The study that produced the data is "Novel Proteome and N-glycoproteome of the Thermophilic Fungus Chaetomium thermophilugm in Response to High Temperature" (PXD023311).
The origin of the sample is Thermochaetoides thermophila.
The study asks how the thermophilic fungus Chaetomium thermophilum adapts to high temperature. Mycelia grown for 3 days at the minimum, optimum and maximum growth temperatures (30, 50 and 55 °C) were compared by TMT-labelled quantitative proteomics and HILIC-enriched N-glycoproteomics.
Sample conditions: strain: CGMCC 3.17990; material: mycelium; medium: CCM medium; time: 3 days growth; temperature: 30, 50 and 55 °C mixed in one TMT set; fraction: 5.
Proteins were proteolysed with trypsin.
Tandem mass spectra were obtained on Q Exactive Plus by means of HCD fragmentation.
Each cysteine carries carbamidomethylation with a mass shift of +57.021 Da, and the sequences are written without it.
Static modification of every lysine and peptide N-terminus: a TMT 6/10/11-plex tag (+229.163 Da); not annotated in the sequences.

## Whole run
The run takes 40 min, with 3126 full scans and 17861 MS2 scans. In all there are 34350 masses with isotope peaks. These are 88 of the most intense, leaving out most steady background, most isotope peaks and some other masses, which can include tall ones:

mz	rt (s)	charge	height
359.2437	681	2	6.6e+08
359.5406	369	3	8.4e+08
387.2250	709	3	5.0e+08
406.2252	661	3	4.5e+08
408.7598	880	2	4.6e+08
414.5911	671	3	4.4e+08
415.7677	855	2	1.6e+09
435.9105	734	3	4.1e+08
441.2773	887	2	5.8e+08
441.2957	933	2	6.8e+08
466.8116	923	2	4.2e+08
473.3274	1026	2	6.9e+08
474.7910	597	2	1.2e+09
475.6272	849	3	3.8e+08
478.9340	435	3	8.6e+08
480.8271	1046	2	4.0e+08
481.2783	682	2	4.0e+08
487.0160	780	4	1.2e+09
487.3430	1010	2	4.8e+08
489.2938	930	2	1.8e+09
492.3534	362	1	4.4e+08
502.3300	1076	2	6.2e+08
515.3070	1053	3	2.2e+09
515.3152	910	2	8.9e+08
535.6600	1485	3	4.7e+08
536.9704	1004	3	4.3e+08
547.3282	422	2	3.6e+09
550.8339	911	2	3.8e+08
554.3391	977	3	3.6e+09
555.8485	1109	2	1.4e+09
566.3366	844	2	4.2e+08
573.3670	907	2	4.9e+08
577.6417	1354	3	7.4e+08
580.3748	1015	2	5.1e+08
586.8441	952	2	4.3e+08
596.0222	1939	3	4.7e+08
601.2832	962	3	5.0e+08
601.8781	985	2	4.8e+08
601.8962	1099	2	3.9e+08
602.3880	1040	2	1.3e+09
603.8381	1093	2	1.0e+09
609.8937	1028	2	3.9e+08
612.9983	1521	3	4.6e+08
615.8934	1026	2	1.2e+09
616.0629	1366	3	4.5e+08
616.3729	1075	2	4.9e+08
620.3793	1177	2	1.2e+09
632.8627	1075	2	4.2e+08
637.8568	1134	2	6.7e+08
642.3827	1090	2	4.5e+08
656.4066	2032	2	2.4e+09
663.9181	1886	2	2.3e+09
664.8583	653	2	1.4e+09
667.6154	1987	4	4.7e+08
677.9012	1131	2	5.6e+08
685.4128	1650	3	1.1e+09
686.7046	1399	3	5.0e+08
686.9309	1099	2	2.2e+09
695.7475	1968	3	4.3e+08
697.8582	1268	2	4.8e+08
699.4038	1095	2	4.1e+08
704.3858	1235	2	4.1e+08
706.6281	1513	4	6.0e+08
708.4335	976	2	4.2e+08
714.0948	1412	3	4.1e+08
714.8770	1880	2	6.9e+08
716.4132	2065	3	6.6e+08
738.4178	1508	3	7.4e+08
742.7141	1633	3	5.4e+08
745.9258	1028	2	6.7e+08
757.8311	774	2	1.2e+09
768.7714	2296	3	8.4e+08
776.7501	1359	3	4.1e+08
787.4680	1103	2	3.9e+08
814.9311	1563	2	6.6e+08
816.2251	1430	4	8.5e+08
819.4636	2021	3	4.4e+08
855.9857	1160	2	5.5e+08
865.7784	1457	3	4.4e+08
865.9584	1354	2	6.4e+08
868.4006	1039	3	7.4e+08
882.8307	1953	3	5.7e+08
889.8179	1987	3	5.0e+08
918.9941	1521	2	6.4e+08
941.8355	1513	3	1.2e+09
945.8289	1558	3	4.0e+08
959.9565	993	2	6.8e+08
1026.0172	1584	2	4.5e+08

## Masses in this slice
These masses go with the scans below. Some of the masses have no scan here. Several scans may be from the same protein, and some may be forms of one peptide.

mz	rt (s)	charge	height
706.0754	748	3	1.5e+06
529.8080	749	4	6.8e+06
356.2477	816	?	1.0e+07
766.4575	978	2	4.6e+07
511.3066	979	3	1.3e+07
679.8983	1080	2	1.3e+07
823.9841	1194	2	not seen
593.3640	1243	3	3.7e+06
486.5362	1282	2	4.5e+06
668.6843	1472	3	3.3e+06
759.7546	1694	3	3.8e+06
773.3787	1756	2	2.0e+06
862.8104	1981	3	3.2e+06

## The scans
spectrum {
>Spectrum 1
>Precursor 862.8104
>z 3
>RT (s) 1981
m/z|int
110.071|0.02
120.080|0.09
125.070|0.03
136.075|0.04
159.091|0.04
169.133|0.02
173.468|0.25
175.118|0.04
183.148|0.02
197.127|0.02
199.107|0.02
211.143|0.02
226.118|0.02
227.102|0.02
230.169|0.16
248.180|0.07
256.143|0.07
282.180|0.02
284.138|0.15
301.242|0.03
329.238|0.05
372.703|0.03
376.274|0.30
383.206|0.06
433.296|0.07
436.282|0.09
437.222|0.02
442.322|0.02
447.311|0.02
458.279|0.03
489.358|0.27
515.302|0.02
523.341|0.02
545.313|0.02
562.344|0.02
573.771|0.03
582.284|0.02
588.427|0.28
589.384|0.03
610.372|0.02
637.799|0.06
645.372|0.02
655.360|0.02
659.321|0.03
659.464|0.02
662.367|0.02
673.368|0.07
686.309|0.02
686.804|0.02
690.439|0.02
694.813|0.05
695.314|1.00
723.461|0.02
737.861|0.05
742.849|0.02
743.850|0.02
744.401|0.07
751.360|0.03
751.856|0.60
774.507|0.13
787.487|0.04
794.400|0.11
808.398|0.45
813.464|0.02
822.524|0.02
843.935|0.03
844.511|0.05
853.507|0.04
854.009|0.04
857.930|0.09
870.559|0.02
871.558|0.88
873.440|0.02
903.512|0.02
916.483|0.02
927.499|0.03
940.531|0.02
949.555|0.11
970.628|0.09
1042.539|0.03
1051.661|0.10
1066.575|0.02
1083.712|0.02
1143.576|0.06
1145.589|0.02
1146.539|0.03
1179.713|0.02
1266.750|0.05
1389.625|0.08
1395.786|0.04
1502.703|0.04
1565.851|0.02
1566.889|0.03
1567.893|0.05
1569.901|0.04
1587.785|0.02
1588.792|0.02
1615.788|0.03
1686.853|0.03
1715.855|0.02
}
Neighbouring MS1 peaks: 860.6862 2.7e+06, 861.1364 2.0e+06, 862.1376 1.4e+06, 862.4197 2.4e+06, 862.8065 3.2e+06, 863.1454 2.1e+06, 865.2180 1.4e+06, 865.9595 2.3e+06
Peptide call: RGWDEGSEQDLLVPWVLK with an M+1 precursor (very high)
Interpreted peaks: 159.091: immonium W; 169.133: internal VP-CO; 197.127: internal VP; 230.169: intact tag; 256.143: internal PW-CO; 284.138: internal PW; 372.703: b4++; 376.274: y1; 383.206: internal VPW; 436.282: y5++; 437.222: b5++; 489.358: y2; 573.771: b8++; 588.427: y3; 637.799: b9++; 686.309: b10-H2O++; 686.804: b10-NH3++; 695.314: b10++; 742.849: b11-H2O++; 744.401: b4; 751.856: b11++; 774.507: y4; 808.398: b12++; 857.930: b13++; 871.558: y5; 873.440: b5; 970.628: y6; 1083.712: y7; 1146.539: b8; 1389.625: b10; 1502.703: b11; 1587.785: a12; 1588.792: a12 M+1; 1615.788: b12

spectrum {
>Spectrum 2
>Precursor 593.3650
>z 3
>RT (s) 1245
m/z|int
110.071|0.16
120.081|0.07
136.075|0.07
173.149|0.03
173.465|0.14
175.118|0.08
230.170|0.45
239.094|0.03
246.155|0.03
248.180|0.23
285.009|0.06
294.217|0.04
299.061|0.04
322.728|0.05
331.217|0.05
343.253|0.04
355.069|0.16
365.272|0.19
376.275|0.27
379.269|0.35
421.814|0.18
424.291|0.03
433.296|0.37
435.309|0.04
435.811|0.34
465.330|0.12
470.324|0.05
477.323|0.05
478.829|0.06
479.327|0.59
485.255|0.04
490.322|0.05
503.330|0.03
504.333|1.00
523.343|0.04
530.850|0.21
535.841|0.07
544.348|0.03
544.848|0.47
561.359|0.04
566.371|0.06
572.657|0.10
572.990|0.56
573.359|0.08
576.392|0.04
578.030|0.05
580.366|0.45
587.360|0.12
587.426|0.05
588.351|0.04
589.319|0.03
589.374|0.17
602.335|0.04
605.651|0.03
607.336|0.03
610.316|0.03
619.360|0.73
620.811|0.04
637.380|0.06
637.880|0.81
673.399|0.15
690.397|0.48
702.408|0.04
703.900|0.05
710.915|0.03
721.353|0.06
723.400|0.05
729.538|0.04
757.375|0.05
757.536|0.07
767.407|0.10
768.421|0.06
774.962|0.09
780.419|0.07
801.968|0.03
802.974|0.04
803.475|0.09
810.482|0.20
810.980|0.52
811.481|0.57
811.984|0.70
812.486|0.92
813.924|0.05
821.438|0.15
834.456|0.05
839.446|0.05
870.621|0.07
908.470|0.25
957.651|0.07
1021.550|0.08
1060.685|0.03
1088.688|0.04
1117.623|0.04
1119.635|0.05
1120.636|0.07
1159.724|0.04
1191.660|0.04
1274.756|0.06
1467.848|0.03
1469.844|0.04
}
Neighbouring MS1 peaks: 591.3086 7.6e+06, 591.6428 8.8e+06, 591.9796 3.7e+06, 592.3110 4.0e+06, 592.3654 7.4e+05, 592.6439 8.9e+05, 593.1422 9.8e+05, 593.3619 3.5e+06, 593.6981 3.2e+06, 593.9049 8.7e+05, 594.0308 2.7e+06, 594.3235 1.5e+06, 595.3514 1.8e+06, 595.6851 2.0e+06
Peptide call: KGLLSMAN[+0.9840]AGK (very high)
Interpreted peaks: 230.170: intact tag; 294.217: b1++; 322.728: b2++; 376.275: y1; 379.269: b3++; 433.296: y2; 435.811: b4++; 470.324: b5-H2O++; 479.327: b5++; 504.333: y3; 535.841: b6-H2O++; 544.848: b6++; 580.366: b7++; 587.360: p-H2O+++; 587.426: b1; 602.335: y4-NH3; 619.360: y4; 637.880: b8++; 673.399: b9++; 690.397: y5; 729.538: a3; 757.536: b3; 821.438: y6; 870.621: b4; 908.470: y7; 957.651: b5; 1021.550: y8; 1088.688: b6; 1159.724: b7; 1191.660: y10; 1274.756: b8

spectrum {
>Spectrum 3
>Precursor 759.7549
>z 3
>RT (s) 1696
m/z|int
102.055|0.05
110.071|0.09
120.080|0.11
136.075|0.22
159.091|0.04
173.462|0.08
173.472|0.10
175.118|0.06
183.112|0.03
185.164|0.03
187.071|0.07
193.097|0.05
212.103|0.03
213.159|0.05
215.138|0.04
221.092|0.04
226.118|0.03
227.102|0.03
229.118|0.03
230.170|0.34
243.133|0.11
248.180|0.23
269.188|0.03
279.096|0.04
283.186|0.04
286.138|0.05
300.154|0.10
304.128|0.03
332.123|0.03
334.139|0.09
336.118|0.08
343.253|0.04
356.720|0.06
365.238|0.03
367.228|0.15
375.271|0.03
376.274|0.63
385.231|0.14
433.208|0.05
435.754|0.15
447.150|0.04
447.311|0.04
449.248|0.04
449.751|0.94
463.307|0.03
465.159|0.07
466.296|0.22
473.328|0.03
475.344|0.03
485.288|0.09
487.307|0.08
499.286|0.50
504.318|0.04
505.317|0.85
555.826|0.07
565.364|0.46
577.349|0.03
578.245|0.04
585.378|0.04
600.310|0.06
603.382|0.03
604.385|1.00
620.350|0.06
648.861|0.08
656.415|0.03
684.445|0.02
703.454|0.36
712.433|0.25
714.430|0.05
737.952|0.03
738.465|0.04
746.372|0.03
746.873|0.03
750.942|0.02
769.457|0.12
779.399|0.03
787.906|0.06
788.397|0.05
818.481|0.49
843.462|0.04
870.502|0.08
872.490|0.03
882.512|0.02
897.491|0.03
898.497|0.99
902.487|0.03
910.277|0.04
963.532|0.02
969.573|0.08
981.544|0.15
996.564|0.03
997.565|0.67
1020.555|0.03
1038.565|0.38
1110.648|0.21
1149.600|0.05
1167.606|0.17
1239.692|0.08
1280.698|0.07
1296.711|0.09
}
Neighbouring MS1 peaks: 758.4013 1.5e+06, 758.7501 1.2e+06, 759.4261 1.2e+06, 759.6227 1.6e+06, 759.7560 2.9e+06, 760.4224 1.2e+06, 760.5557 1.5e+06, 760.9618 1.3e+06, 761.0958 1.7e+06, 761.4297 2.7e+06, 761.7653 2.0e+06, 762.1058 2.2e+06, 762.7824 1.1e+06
Peptide call: HVVFGEVLEGYDVVEK (very high)
Interpreted peaks: 102.055: immonium E; 110.071: immonium H; 120.080: immonium F; 136.075: immonium Y; 185.164: internal VL-CO; 187.071: internal GE; 193.097: internal GY-CO; 213.159: internal VL; 215.138: internal LE-CO; 221.092: internal GY; 229.118: internal EV; 230.170: intact tag; 243.133: internal LE; 279.096: internal YD; 283.186: b3++; 286.138: internal GEV; 300.154: internal LEG; 334.139: internal FGE; 336.118: internal GYD; 356.720: b4++; 367.228: b1; 376.274: y1; 385.231: b5++; 433.208: internal VFGE; 449.751: b6++; 465.159: internal EGYD; 466.296: b2; 487.307: y2-H2O; 499.286: b7++; 505.317: y2; 555.826: b8++; 565.364: b3; 604.385: y3; 620.350: b9++; 648.861: b10++; 703.454: y4; 712.433: b4; 769.457: b5; 787.906: b12++; 818.481: y5; 870.502: a6; 898.497: b6; 963.532: y6-H2O; 969.573: a7; 981.544: y6; 997.565: b7; 1020.555: y7-H2O; 1038.565: y7; 1110.648: b8; 1149.600: y8-H2O; 1167.606: y8; 1239.692: b9; 1280.698: y9; 1296.711: b10

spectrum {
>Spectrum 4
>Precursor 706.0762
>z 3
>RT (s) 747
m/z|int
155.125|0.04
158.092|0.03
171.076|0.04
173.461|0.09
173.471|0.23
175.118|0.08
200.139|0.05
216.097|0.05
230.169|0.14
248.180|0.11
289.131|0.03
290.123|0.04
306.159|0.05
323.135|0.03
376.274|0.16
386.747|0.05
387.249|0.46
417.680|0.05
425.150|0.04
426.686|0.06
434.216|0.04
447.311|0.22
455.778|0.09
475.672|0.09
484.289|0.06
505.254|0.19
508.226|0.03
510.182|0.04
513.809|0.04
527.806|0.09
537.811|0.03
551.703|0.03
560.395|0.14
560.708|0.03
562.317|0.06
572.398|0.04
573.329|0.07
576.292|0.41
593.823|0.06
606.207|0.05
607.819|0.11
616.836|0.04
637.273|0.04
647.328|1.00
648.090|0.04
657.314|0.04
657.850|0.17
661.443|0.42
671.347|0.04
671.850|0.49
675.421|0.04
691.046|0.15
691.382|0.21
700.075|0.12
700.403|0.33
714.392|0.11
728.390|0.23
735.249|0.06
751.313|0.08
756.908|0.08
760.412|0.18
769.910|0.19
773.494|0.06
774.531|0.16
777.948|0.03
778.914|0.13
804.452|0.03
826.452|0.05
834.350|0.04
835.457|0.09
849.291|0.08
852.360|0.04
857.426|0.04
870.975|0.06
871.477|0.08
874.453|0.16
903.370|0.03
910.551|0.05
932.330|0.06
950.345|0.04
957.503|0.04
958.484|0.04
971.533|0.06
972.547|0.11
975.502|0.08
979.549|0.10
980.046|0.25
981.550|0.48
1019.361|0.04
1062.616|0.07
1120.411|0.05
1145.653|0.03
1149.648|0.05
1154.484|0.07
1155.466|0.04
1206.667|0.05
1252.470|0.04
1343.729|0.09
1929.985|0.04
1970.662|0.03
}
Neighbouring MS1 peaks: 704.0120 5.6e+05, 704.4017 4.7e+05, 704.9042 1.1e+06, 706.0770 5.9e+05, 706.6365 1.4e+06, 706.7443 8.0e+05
Peptide call: AKDHGSCQITIAK (very high)
Interpreted peaks: 230.169: intact tag; 376.274: y1; 387.249: b3++; 447.311: y2; 455.778: b4++; 484.289: b5++; 527.806: b6++; 560.395: y3; 607.819: b7++; 661.443: y4; 671.850: b8++; 700.075: p-H2O+++; 700.403: p-NH3+++; 728.390: b9++; 769.910: b10-H2O++; 773.494: b3; 774.531: y5; 778.914: b10++; 826.452: b11-H2O++; 835.457: b11++; 870.975: b12++; 871.477: b12++ M+1; 910.551: b4; 1062.616: y7; 1149.648: y8; 1206.667: y9; 1343.729: y10

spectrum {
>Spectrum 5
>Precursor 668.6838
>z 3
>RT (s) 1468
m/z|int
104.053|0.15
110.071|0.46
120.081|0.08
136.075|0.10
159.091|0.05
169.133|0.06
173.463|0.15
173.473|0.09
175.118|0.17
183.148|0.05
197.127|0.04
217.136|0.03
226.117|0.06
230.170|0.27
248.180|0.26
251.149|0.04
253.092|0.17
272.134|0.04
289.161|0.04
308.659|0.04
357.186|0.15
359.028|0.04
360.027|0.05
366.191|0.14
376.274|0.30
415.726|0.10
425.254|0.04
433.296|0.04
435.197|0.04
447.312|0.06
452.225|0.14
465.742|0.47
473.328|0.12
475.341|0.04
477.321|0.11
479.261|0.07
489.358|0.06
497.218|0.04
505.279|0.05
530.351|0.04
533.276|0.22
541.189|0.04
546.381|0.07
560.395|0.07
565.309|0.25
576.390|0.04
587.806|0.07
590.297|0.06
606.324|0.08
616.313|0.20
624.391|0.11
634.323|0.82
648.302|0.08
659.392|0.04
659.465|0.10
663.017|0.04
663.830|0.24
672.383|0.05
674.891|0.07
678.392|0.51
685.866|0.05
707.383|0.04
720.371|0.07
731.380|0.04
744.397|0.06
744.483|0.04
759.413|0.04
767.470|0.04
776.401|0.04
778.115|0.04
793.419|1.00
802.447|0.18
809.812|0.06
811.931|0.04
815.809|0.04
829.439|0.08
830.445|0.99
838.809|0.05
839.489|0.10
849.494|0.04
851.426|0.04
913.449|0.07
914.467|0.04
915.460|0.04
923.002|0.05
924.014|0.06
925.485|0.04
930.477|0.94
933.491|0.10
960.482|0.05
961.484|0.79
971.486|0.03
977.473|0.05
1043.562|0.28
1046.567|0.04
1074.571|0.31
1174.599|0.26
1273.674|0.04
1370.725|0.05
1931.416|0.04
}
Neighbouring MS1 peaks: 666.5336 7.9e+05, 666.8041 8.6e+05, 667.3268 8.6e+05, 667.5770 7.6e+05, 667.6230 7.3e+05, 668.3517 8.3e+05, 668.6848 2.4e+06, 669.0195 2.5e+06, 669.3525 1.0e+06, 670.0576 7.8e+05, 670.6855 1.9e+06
Peptide call: SSETPVMIHDIIYNR (very high)
Interpreted peaks: 104.053: immonium M; 110.071: immonium H; 136.075: immonium Y; 169.133: internal PV-CO; 175.118: y1; 197.127: internal PV; 230.170: intact tag; 251.149: internal IH; 253.092: internal HD; 272.134: y2-NH3; 289.161: y2; 435.197: y3-NH3; 452.225: y3; 465.742: y7++; 479.261: internal IHDI; 497.218: internal MIHD; 505.279: a3; 533.276: b3; 565.309: y4; 587.806: y9++; 616.313: b4-H2O; 634.323: b4; 663.830: b10++; 678.392: y5; 685.866: y11++; 720.371: b11++; 731.380: b5; 793.419: y6; 802.447: a6; 830.445: b6; 913.449: y7-NH3; 915.460: b14++; 930.477: y7; 933.491: a7; 961.484: b7; 1043.562: y8; 1046.567: a8; 1074.571: b8; 1174.599: y9; 1273.674: y10; 1370.725: y11

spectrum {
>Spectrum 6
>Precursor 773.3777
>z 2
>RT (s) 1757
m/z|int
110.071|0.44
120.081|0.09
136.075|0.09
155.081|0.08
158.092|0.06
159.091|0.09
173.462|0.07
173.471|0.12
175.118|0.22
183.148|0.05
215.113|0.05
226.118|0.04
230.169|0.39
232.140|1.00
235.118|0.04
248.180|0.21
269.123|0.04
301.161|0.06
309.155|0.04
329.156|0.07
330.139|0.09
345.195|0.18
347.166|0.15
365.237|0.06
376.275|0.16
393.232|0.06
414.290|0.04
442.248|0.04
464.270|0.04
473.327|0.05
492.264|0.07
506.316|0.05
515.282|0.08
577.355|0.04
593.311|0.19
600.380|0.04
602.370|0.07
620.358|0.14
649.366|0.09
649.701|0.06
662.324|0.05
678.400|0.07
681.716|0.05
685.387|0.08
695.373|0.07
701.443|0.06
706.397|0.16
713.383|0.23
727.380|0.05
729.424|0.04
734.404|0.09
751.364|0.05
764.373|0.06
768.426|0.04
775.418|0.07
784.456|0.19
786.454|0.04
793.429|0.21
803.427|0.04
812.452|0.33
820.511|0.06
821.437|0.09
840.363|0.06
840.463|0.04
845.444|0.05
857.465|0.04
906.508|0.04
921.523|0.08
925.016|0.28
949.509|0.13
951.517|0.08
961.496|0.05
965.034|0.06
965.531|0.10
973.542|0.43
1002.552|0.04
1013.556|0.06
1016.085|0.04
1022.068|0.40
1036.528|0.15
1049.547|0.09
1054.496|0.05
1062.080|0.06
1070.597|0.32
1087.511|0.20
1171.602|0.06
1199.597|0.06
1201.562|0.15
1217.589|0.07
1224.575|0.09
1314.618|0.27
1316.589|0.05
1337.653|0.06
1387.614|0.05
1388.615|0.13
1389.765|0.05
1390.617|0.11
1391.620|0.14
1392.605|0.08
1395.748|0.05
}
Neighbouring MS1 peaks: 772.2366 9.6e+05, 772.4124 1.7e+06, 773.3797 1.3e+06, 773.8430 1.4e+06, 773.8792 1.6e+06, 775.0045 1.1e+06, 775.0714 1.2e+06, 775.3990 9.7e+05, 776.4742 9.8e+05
Peptide call: DFTISWGYN[+0.9840]GR (very high)
Interpreted peaks: 120.081: immonium F; 136.075: immonium Y; 158.092: y1-NH3; 159.091: immonium W; 175.118: y1; 215.113: y2-NH3; 230.169: intact tag; 232.140: y2; 329.156: y3-H2O; 330.139: y3-NH3; 345.195: b1; 347.166: y3; 464.270: a2; 492.264: b2; 593.311: b3; 678.400: a4; 706.397: b4; 764.373: p-H2O++; 775.418: b5-H2O; 793.429: b5; 840.363: y7; 961.496: b6-H2O; 1036.528: b7; 1054.496: y9; 1171.602: a8; 1199.597: b8; 1201.562: y10; 1314.618: b9

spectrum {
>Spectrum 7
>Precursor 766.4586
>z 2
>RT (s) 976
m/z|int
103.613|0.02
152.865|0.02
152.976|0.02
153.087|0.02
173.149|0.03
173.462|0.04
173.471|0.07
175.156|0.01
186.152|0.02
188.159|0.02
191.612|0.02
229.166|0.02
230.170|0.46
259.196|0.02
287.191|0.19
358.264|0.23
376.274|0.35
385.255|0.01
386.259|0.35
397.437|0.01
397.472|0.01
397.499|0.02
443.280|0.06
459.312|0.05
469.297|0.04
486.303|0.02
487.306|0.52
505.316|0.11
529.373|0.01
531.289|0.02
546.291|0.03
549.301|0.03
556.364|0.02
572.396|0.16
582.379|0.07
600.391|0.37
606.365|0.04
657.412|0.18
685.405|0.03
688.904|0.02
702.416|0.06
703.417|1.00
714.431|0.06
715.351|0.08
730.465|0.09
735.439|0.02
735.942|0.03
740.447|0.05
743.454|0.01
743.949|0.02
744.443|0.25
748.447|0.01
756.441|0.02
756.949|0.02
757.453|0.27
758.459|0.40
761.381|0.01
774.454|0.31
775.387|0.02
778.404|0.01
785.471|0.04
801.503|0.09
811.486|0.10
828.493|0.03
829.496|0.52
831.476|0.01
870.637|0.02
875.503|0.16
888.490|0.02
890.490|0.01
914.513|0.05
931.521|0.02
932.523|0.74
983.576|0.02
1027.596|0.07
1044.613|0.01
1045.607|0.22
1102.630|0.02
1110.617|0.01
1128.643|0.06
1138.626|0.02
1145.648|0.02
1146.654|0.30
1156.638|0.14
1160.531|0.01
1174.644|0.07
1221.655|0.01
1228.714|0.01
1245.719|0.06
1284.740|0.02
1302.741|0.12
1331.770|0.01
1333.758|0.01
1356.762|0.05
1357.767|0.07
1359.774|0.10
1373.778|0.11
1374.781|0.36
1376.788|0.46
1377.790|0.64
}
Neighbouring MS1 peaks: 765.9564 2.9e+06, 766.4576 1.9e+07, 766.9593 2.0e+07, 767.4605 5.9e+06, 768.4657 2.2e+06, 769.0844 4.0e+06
Peptide call: GVTIGTAPTEK (very high)
Interpreted peaks: 230.170: intact tag; 259.196: a1; 287.191: b1; 358.264: a2; 376.274: y1; 386.259: b2; 459.312: a3; 469.297: b3-H2O; 487.306: b3; 505.316: y2; 572.396: a4; 582.379: b4-H2O; 600.391: b4; 606.365: y3; 657.412: b5; 685.405: y4-H2O; 703.417: y4; 730.465: a6; 740.447: b6-H2O; 756.441: y5-H2O; 757.453: p-H2O++; 758.459: b6; 774.454: y5; 801.503: a7; 811.486: b7-H2O; 829.496: b7; 875.503: y6; 914.513: y7-H2O; 932.523: y7; 1027.596: b9; 1045.607: y8; 1128.643: y9-H2O; 1138.626: b10-H2O; 1146.654: y9; 1156.638: b10; 1245.719: y10

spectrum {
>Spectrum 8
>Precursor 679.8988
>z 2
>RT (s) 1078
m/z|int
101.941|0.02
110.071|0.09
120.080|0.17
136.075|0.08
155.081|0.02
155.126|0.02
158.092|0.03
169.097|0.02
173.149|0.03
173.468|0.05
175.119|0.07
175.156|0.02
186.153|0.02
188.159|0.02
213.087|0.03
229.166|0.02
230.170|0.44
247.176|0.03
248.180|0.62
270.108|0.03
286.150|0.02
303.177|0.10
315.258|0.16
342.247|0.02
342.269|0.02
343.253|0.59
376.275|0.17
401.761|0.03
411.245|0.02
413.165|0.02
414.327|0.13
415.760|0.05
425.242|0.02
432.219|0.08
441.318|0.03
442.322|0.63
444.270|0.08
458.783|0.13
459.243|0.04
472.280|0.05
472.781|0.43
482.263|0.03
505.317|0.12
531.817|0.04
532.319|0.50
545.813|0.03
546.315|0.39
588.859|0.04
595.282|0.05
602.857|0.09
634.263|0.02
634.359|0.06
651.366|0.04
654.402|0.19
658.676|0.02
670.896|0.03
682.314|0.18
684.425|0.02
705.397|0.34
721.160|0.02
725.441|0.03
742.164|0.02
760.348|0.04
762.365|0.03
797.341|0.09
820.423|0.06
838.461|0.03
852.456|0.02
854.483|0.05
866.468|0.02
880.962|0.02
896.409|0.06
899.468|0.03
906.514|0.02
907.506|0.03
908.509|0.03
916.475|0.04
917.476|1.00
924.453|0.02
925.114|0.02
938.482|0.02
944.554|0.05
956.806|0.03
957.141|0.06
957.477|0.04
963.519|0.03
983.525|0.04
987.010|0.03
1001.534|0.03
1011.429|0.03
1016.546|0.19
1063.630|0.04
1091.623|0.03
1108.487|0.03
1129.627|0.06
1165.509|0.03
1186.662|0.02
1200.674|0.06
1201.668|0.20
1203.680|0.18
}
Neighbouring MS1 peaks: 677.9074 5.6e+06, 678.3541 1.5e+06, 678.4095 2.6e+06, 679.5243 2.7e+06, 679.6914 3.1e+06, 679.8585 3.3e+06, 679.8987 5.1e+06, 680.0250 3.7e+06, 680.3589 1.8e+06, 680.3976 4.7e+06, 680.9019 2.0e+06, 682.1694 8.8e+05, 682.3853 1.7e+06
Peptide call: LVPDAEEK (very high)
Interpreted peaks: 230.170: intact tag; 315.258: a1; 343.253: b1; 376.275: y1; 413.165: internal PDAE; 414.327: a2; 442.322: b2; 459.243: y6++; 505.317: y2; 634.359: y3; 654.402: b4; 670.896: p-H2O++; 705.397: y4; 725.441: b5; 820.423: y5; 854.483: b6; 899.468: y6-H2O; 917.476: y6; 983.525: b7; 1016.546: y7

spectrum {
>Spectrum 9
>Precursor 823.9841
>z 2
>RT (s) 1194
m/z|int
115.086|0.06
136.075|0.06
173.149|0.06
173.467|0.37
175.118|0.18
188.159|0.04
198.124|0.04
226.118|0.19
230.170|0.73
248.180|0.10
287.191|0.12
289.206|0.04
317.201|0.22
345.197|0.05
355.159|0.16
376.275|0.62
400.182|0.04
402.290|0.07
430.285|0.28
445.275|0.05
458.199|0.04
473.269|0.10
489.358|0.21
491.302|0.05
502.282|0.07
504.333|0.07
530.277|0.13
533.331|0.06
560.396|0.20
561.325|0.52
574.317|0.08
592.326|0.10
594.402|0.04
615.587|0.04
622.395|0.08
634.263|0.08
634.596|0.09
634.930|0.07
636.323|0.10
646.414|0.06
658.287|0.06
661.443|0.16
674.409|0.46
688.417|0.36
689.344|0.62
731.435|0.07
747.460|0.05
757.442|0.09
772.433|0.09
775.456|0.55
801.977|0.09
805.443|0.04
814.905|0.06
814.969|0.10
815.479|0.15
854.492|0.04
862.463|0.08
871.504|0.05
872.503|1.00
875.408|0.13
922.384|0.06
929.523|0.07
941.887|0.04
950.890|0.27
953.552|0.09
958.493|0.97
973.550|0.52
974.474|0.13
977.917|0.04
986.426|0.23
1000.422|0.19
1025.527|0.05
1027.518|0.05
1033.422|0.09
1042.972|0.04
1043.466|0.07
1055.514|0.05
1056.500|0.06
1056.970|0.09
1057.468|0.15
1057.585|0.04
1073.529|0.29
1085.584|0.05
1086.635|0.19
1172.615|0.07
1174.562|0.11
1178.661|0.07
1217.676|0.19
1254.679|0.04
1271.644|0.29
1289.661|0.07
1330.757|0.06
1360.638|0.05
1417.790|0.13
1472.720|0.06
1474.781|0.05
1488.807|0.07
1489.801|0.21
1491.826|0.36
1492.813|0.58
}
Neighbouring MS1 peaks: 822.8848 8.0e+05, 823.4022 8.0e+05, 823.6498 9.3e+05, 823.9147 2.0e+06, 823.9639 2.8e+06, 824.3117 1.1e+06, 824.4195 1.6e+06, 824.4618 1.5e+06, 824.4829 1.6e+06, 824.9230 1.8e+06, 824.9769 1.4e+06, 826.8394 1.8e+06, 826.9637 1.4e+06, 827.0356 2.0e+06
Peptide call: SIMITPSPSQK (high)
Interpreted peaks: 230.170: intact tag; 289.206: a1; 317.201: b1; 376.275: y1; 400.182: internal SPSQ; 402.290: a2; 430.285: b2; 504.333: y2; 533.331: a3; 561.325: b3; 646.414: a4; 674.409: b4; 688.417: y4; 747.460: a5; 757.442: b5-H2O; 775.456: b5; 814.969: p-H2O++; 854.492: b6-H2O; 872.503: b6; 973.550: y7; 1086.635: y8; 1217.676: y9; 1330.757: y10

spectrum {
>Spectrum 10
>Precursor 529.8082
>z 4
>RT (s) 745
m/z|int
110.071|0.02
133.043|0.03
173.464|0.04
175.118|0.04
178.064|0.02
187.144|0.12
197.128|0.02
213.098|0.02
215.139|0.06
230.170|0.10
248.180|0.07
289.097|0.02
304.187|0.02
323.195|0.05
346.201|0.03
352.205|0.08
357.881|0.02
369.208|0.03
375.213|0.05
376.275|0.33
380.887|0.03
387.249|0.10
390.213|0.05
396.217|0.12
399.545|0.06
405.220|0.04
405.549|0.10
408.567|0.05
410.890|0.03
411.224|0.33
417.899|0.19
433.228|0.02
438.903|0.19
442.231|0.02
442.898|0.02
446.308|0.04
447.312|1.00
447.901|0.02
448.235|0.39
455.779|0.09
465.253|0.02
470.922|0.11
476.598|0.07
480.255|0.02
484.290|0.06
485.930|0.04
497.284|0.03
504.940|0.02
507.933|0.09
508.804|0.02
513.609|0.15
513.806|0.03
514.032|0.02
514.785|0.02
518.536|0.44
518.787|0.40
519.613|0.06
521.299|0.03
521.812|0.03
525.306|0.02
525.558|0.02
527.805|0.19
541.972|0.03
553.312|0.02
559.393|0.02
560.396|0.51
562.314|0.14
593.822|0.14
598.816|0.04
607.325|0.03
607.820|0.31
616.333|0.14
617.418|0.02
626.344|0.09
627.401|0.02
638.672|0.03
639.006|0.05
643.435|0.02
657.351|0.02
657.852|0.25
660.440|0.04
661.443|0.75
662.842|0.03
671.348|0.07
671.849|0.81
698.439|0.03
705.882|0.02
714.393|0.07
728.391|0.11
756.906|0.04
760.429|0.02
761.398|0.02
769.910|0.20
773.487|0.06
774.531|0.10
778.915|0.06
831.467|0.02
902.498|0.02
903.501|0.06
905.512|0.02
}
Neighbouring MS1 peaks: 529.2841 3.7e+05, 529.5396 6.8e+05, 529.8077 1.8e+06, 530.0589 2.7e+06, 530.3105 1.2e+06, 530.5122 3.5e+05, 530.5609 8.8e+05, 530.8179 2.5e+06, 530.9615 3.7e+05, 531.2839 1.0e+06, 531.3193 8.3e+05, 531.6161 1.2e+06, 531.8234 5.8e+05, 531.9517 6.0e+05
Same neutral mass as scan 4, at another charge and at about the same time. The peaks in common include scan 4's b8++, b9++, b10++, y1, y2, y3, y4 and y5.
Peptide call: AKDHGSCQITIAK (very high)
Interpreted peaks: 110.071: immonium H; 133.043: immonium C(cam); 187.144: internal IT-CO; 197.128: internal IT-H2O; 215.139: internal IT; 230.170: intact tag; 289.097: internal CQ; 304.187: b4+++; 323.195: b5+++; 352.205: b6+++; 376.275: y1; 387.249: b3++; 405.549: b7+++; 447.312: y2; 448.235: b8+++; 455.779: b4++; 484.290: b5++; 485.930: b9+++; 519.613: b10+++; 525.306: p-H2O++++; 525.558: p-H2O++++ M+1; 527.805: b6++; 560.396: y3; 598.816: b7-H2O++; 607.820: b7++; 643.435: y4-H2O; 661.443: y4; 662.842: b8-H2O++; 671.849: b8++; 728.391: b9++; 769.910: b10-H2O++; 773.487: b3; 774.531: y5; 778.915: b10++

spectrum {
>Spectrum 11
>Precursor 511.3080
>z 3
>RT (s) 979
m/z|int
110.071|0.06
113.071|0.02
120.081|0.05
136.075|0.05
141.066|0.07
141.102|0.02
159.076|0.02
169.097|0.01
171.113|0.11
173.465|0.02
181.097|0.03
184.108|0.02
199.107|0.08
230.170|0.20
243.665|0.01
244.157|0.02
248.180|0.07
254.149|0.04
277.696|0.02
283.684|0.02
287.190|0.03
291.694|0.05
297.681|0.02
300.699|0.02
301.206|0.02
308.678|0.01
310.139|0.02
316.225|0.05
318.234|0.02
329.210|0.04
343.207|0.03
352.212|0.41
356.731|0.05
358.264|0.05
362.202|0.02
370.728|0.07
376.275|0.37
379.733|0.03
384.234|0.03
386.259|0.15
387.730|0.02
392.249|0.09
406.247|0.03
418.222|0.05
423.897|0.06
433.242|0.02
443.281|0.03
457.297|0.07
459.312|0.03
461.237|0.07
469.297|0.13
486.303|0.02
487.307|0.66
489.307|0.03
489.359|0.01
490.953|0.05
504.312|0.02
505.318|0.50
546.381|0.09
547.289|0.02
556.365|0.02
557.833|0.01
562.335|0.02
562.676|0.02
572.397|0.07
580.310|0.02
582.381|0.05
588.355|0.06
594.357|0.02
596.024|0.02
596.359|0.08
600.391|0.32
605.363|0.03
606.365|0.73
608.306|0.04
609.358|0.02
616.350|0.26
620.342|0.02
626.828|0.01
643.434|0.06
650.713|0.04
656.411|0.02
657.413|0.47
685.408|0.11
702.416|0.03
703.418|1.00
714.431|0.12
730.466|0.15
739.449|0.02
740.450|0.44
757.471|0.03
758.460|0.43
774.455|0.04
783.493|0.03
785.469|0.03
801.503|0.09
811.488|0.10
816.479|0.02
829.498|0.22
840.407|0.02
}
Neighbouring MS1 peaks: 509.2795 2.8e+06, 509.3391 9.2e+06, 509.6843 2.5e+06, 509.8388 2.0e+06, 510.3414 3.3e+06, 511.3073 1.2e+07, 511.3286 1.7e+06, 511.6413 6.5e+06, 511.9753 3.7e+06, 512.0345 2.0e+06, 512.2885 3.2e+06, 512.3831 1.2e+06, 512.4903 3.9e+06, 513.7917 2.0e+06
Same neutral mass as scan 7, in a different charge state and at about the same time. The peaks in common include that scan's b5, b6, b7, y1, y2, y3, y4 and y5.
Peptide call: GVTIGTAPTEK (very high)
Interpreted peaks: 141.066: internal GT-H2O; 141.102: internal AP-CO; 159.076: internal GT; 169.097: internal AP; 171.113: internal IG; 181.097: internal PT-H2O; 199.107: internal PT; 230.170: intact tag; 244.157: y2-H2O++; 287.190: b1; 343.207: y4-H2O++; 352.212: y4++; 358.264: a2; 376.275: y1; 386.259: b2; 387.730: y5++; 459.312: a3; 469.297: b3-H2O; 487.307: b3; 505.318: y2; 572.397: a4; 582.381: b4-H2O; 588.355: y3-H2O; 600.391: b4; 606.365: y3; 657.413: b5; 685.408: y4-H2O; 703.418: y4; 730.466: a6; 740.450: b6-H2O; 758.460: b6; 774.455: y5; 801.503: a7; 811.488: b7-H2O; 829.498: b7

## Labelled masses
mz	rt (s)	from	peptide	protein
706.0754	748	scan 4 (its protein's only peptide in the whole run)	AKDHGSCQITIAK	40S ribosomal protein S21-like protein (G0SI21) (rests on one peptide)
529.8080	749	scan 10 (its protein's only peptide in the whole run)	AKDHGSCQITIAK	40S ribosomal protein S21-like protein (G0SI21) (rests on one peptide)
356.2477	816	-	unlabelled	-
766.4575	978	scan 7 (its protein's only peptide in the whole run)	GVTIGTAPTEK	C-1-tetrahydrofolate synthase, cytoplasmic (G0S9H4) (rests on one peptide)
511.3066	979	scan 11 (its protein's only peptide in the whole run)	GVTIGTAPTEK	C-1-tetrahydrofolate synthase, cytoplasmic (G0S9H4) (rests on one peptide)
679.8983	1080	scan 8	LVPDAEEK	Glutamate--tRNA ligase, mitochondrial (G0S6V2)
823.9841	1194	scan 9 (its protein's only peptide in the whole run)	SIMITPSPSQK	Ribonuclease III-like protein (G0SCV2) (rests on one peptide)
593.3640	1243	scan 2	KGLLSMAN[+0.9840]AGK	Peptidyl-prolyl cis-trans isomerase (G0S7F1)
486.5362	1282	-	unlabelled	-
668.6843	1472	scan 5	SSETPVMIHDIIYNR	Glutamate--tRNA ligase, mitochondrial (G0S6V2)
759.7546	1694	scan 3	HVVFGEVLEGYDVVEK	Peptidyl-prolyl cis-trans isomerase (G0S7F1)
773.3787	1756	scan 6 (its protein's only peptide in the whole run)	DFTISWGYN[+0.9840]GR	Uncharacterized protein (G0SGJ6) (rests on one peptide)
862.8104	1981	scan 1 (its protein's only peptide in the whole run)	RGWDEGSEQDLLVPWVLK with an M+1 precursor	Methyltransferase type 11 domain-containing protein (G0S016) (rests on one peptide)

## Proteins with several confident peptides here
- Scans 2 and 3: 2 peptides of Peptidyl-prolyl cis-trans isomerase (CTHT_0027920, G0S7F1, Chaetomium thermophilum). These scans cover residues 126-136 and 157-172 of its 207 residues.
- Scans 5 and 8: 2 peptides of Glutamate--tRNA ligase, mitochondrial (CTHT_0026980, G0S6V2, Chaetomium thermophilum). These scans cover residues 108-115 and 216-230 of its 630 residues.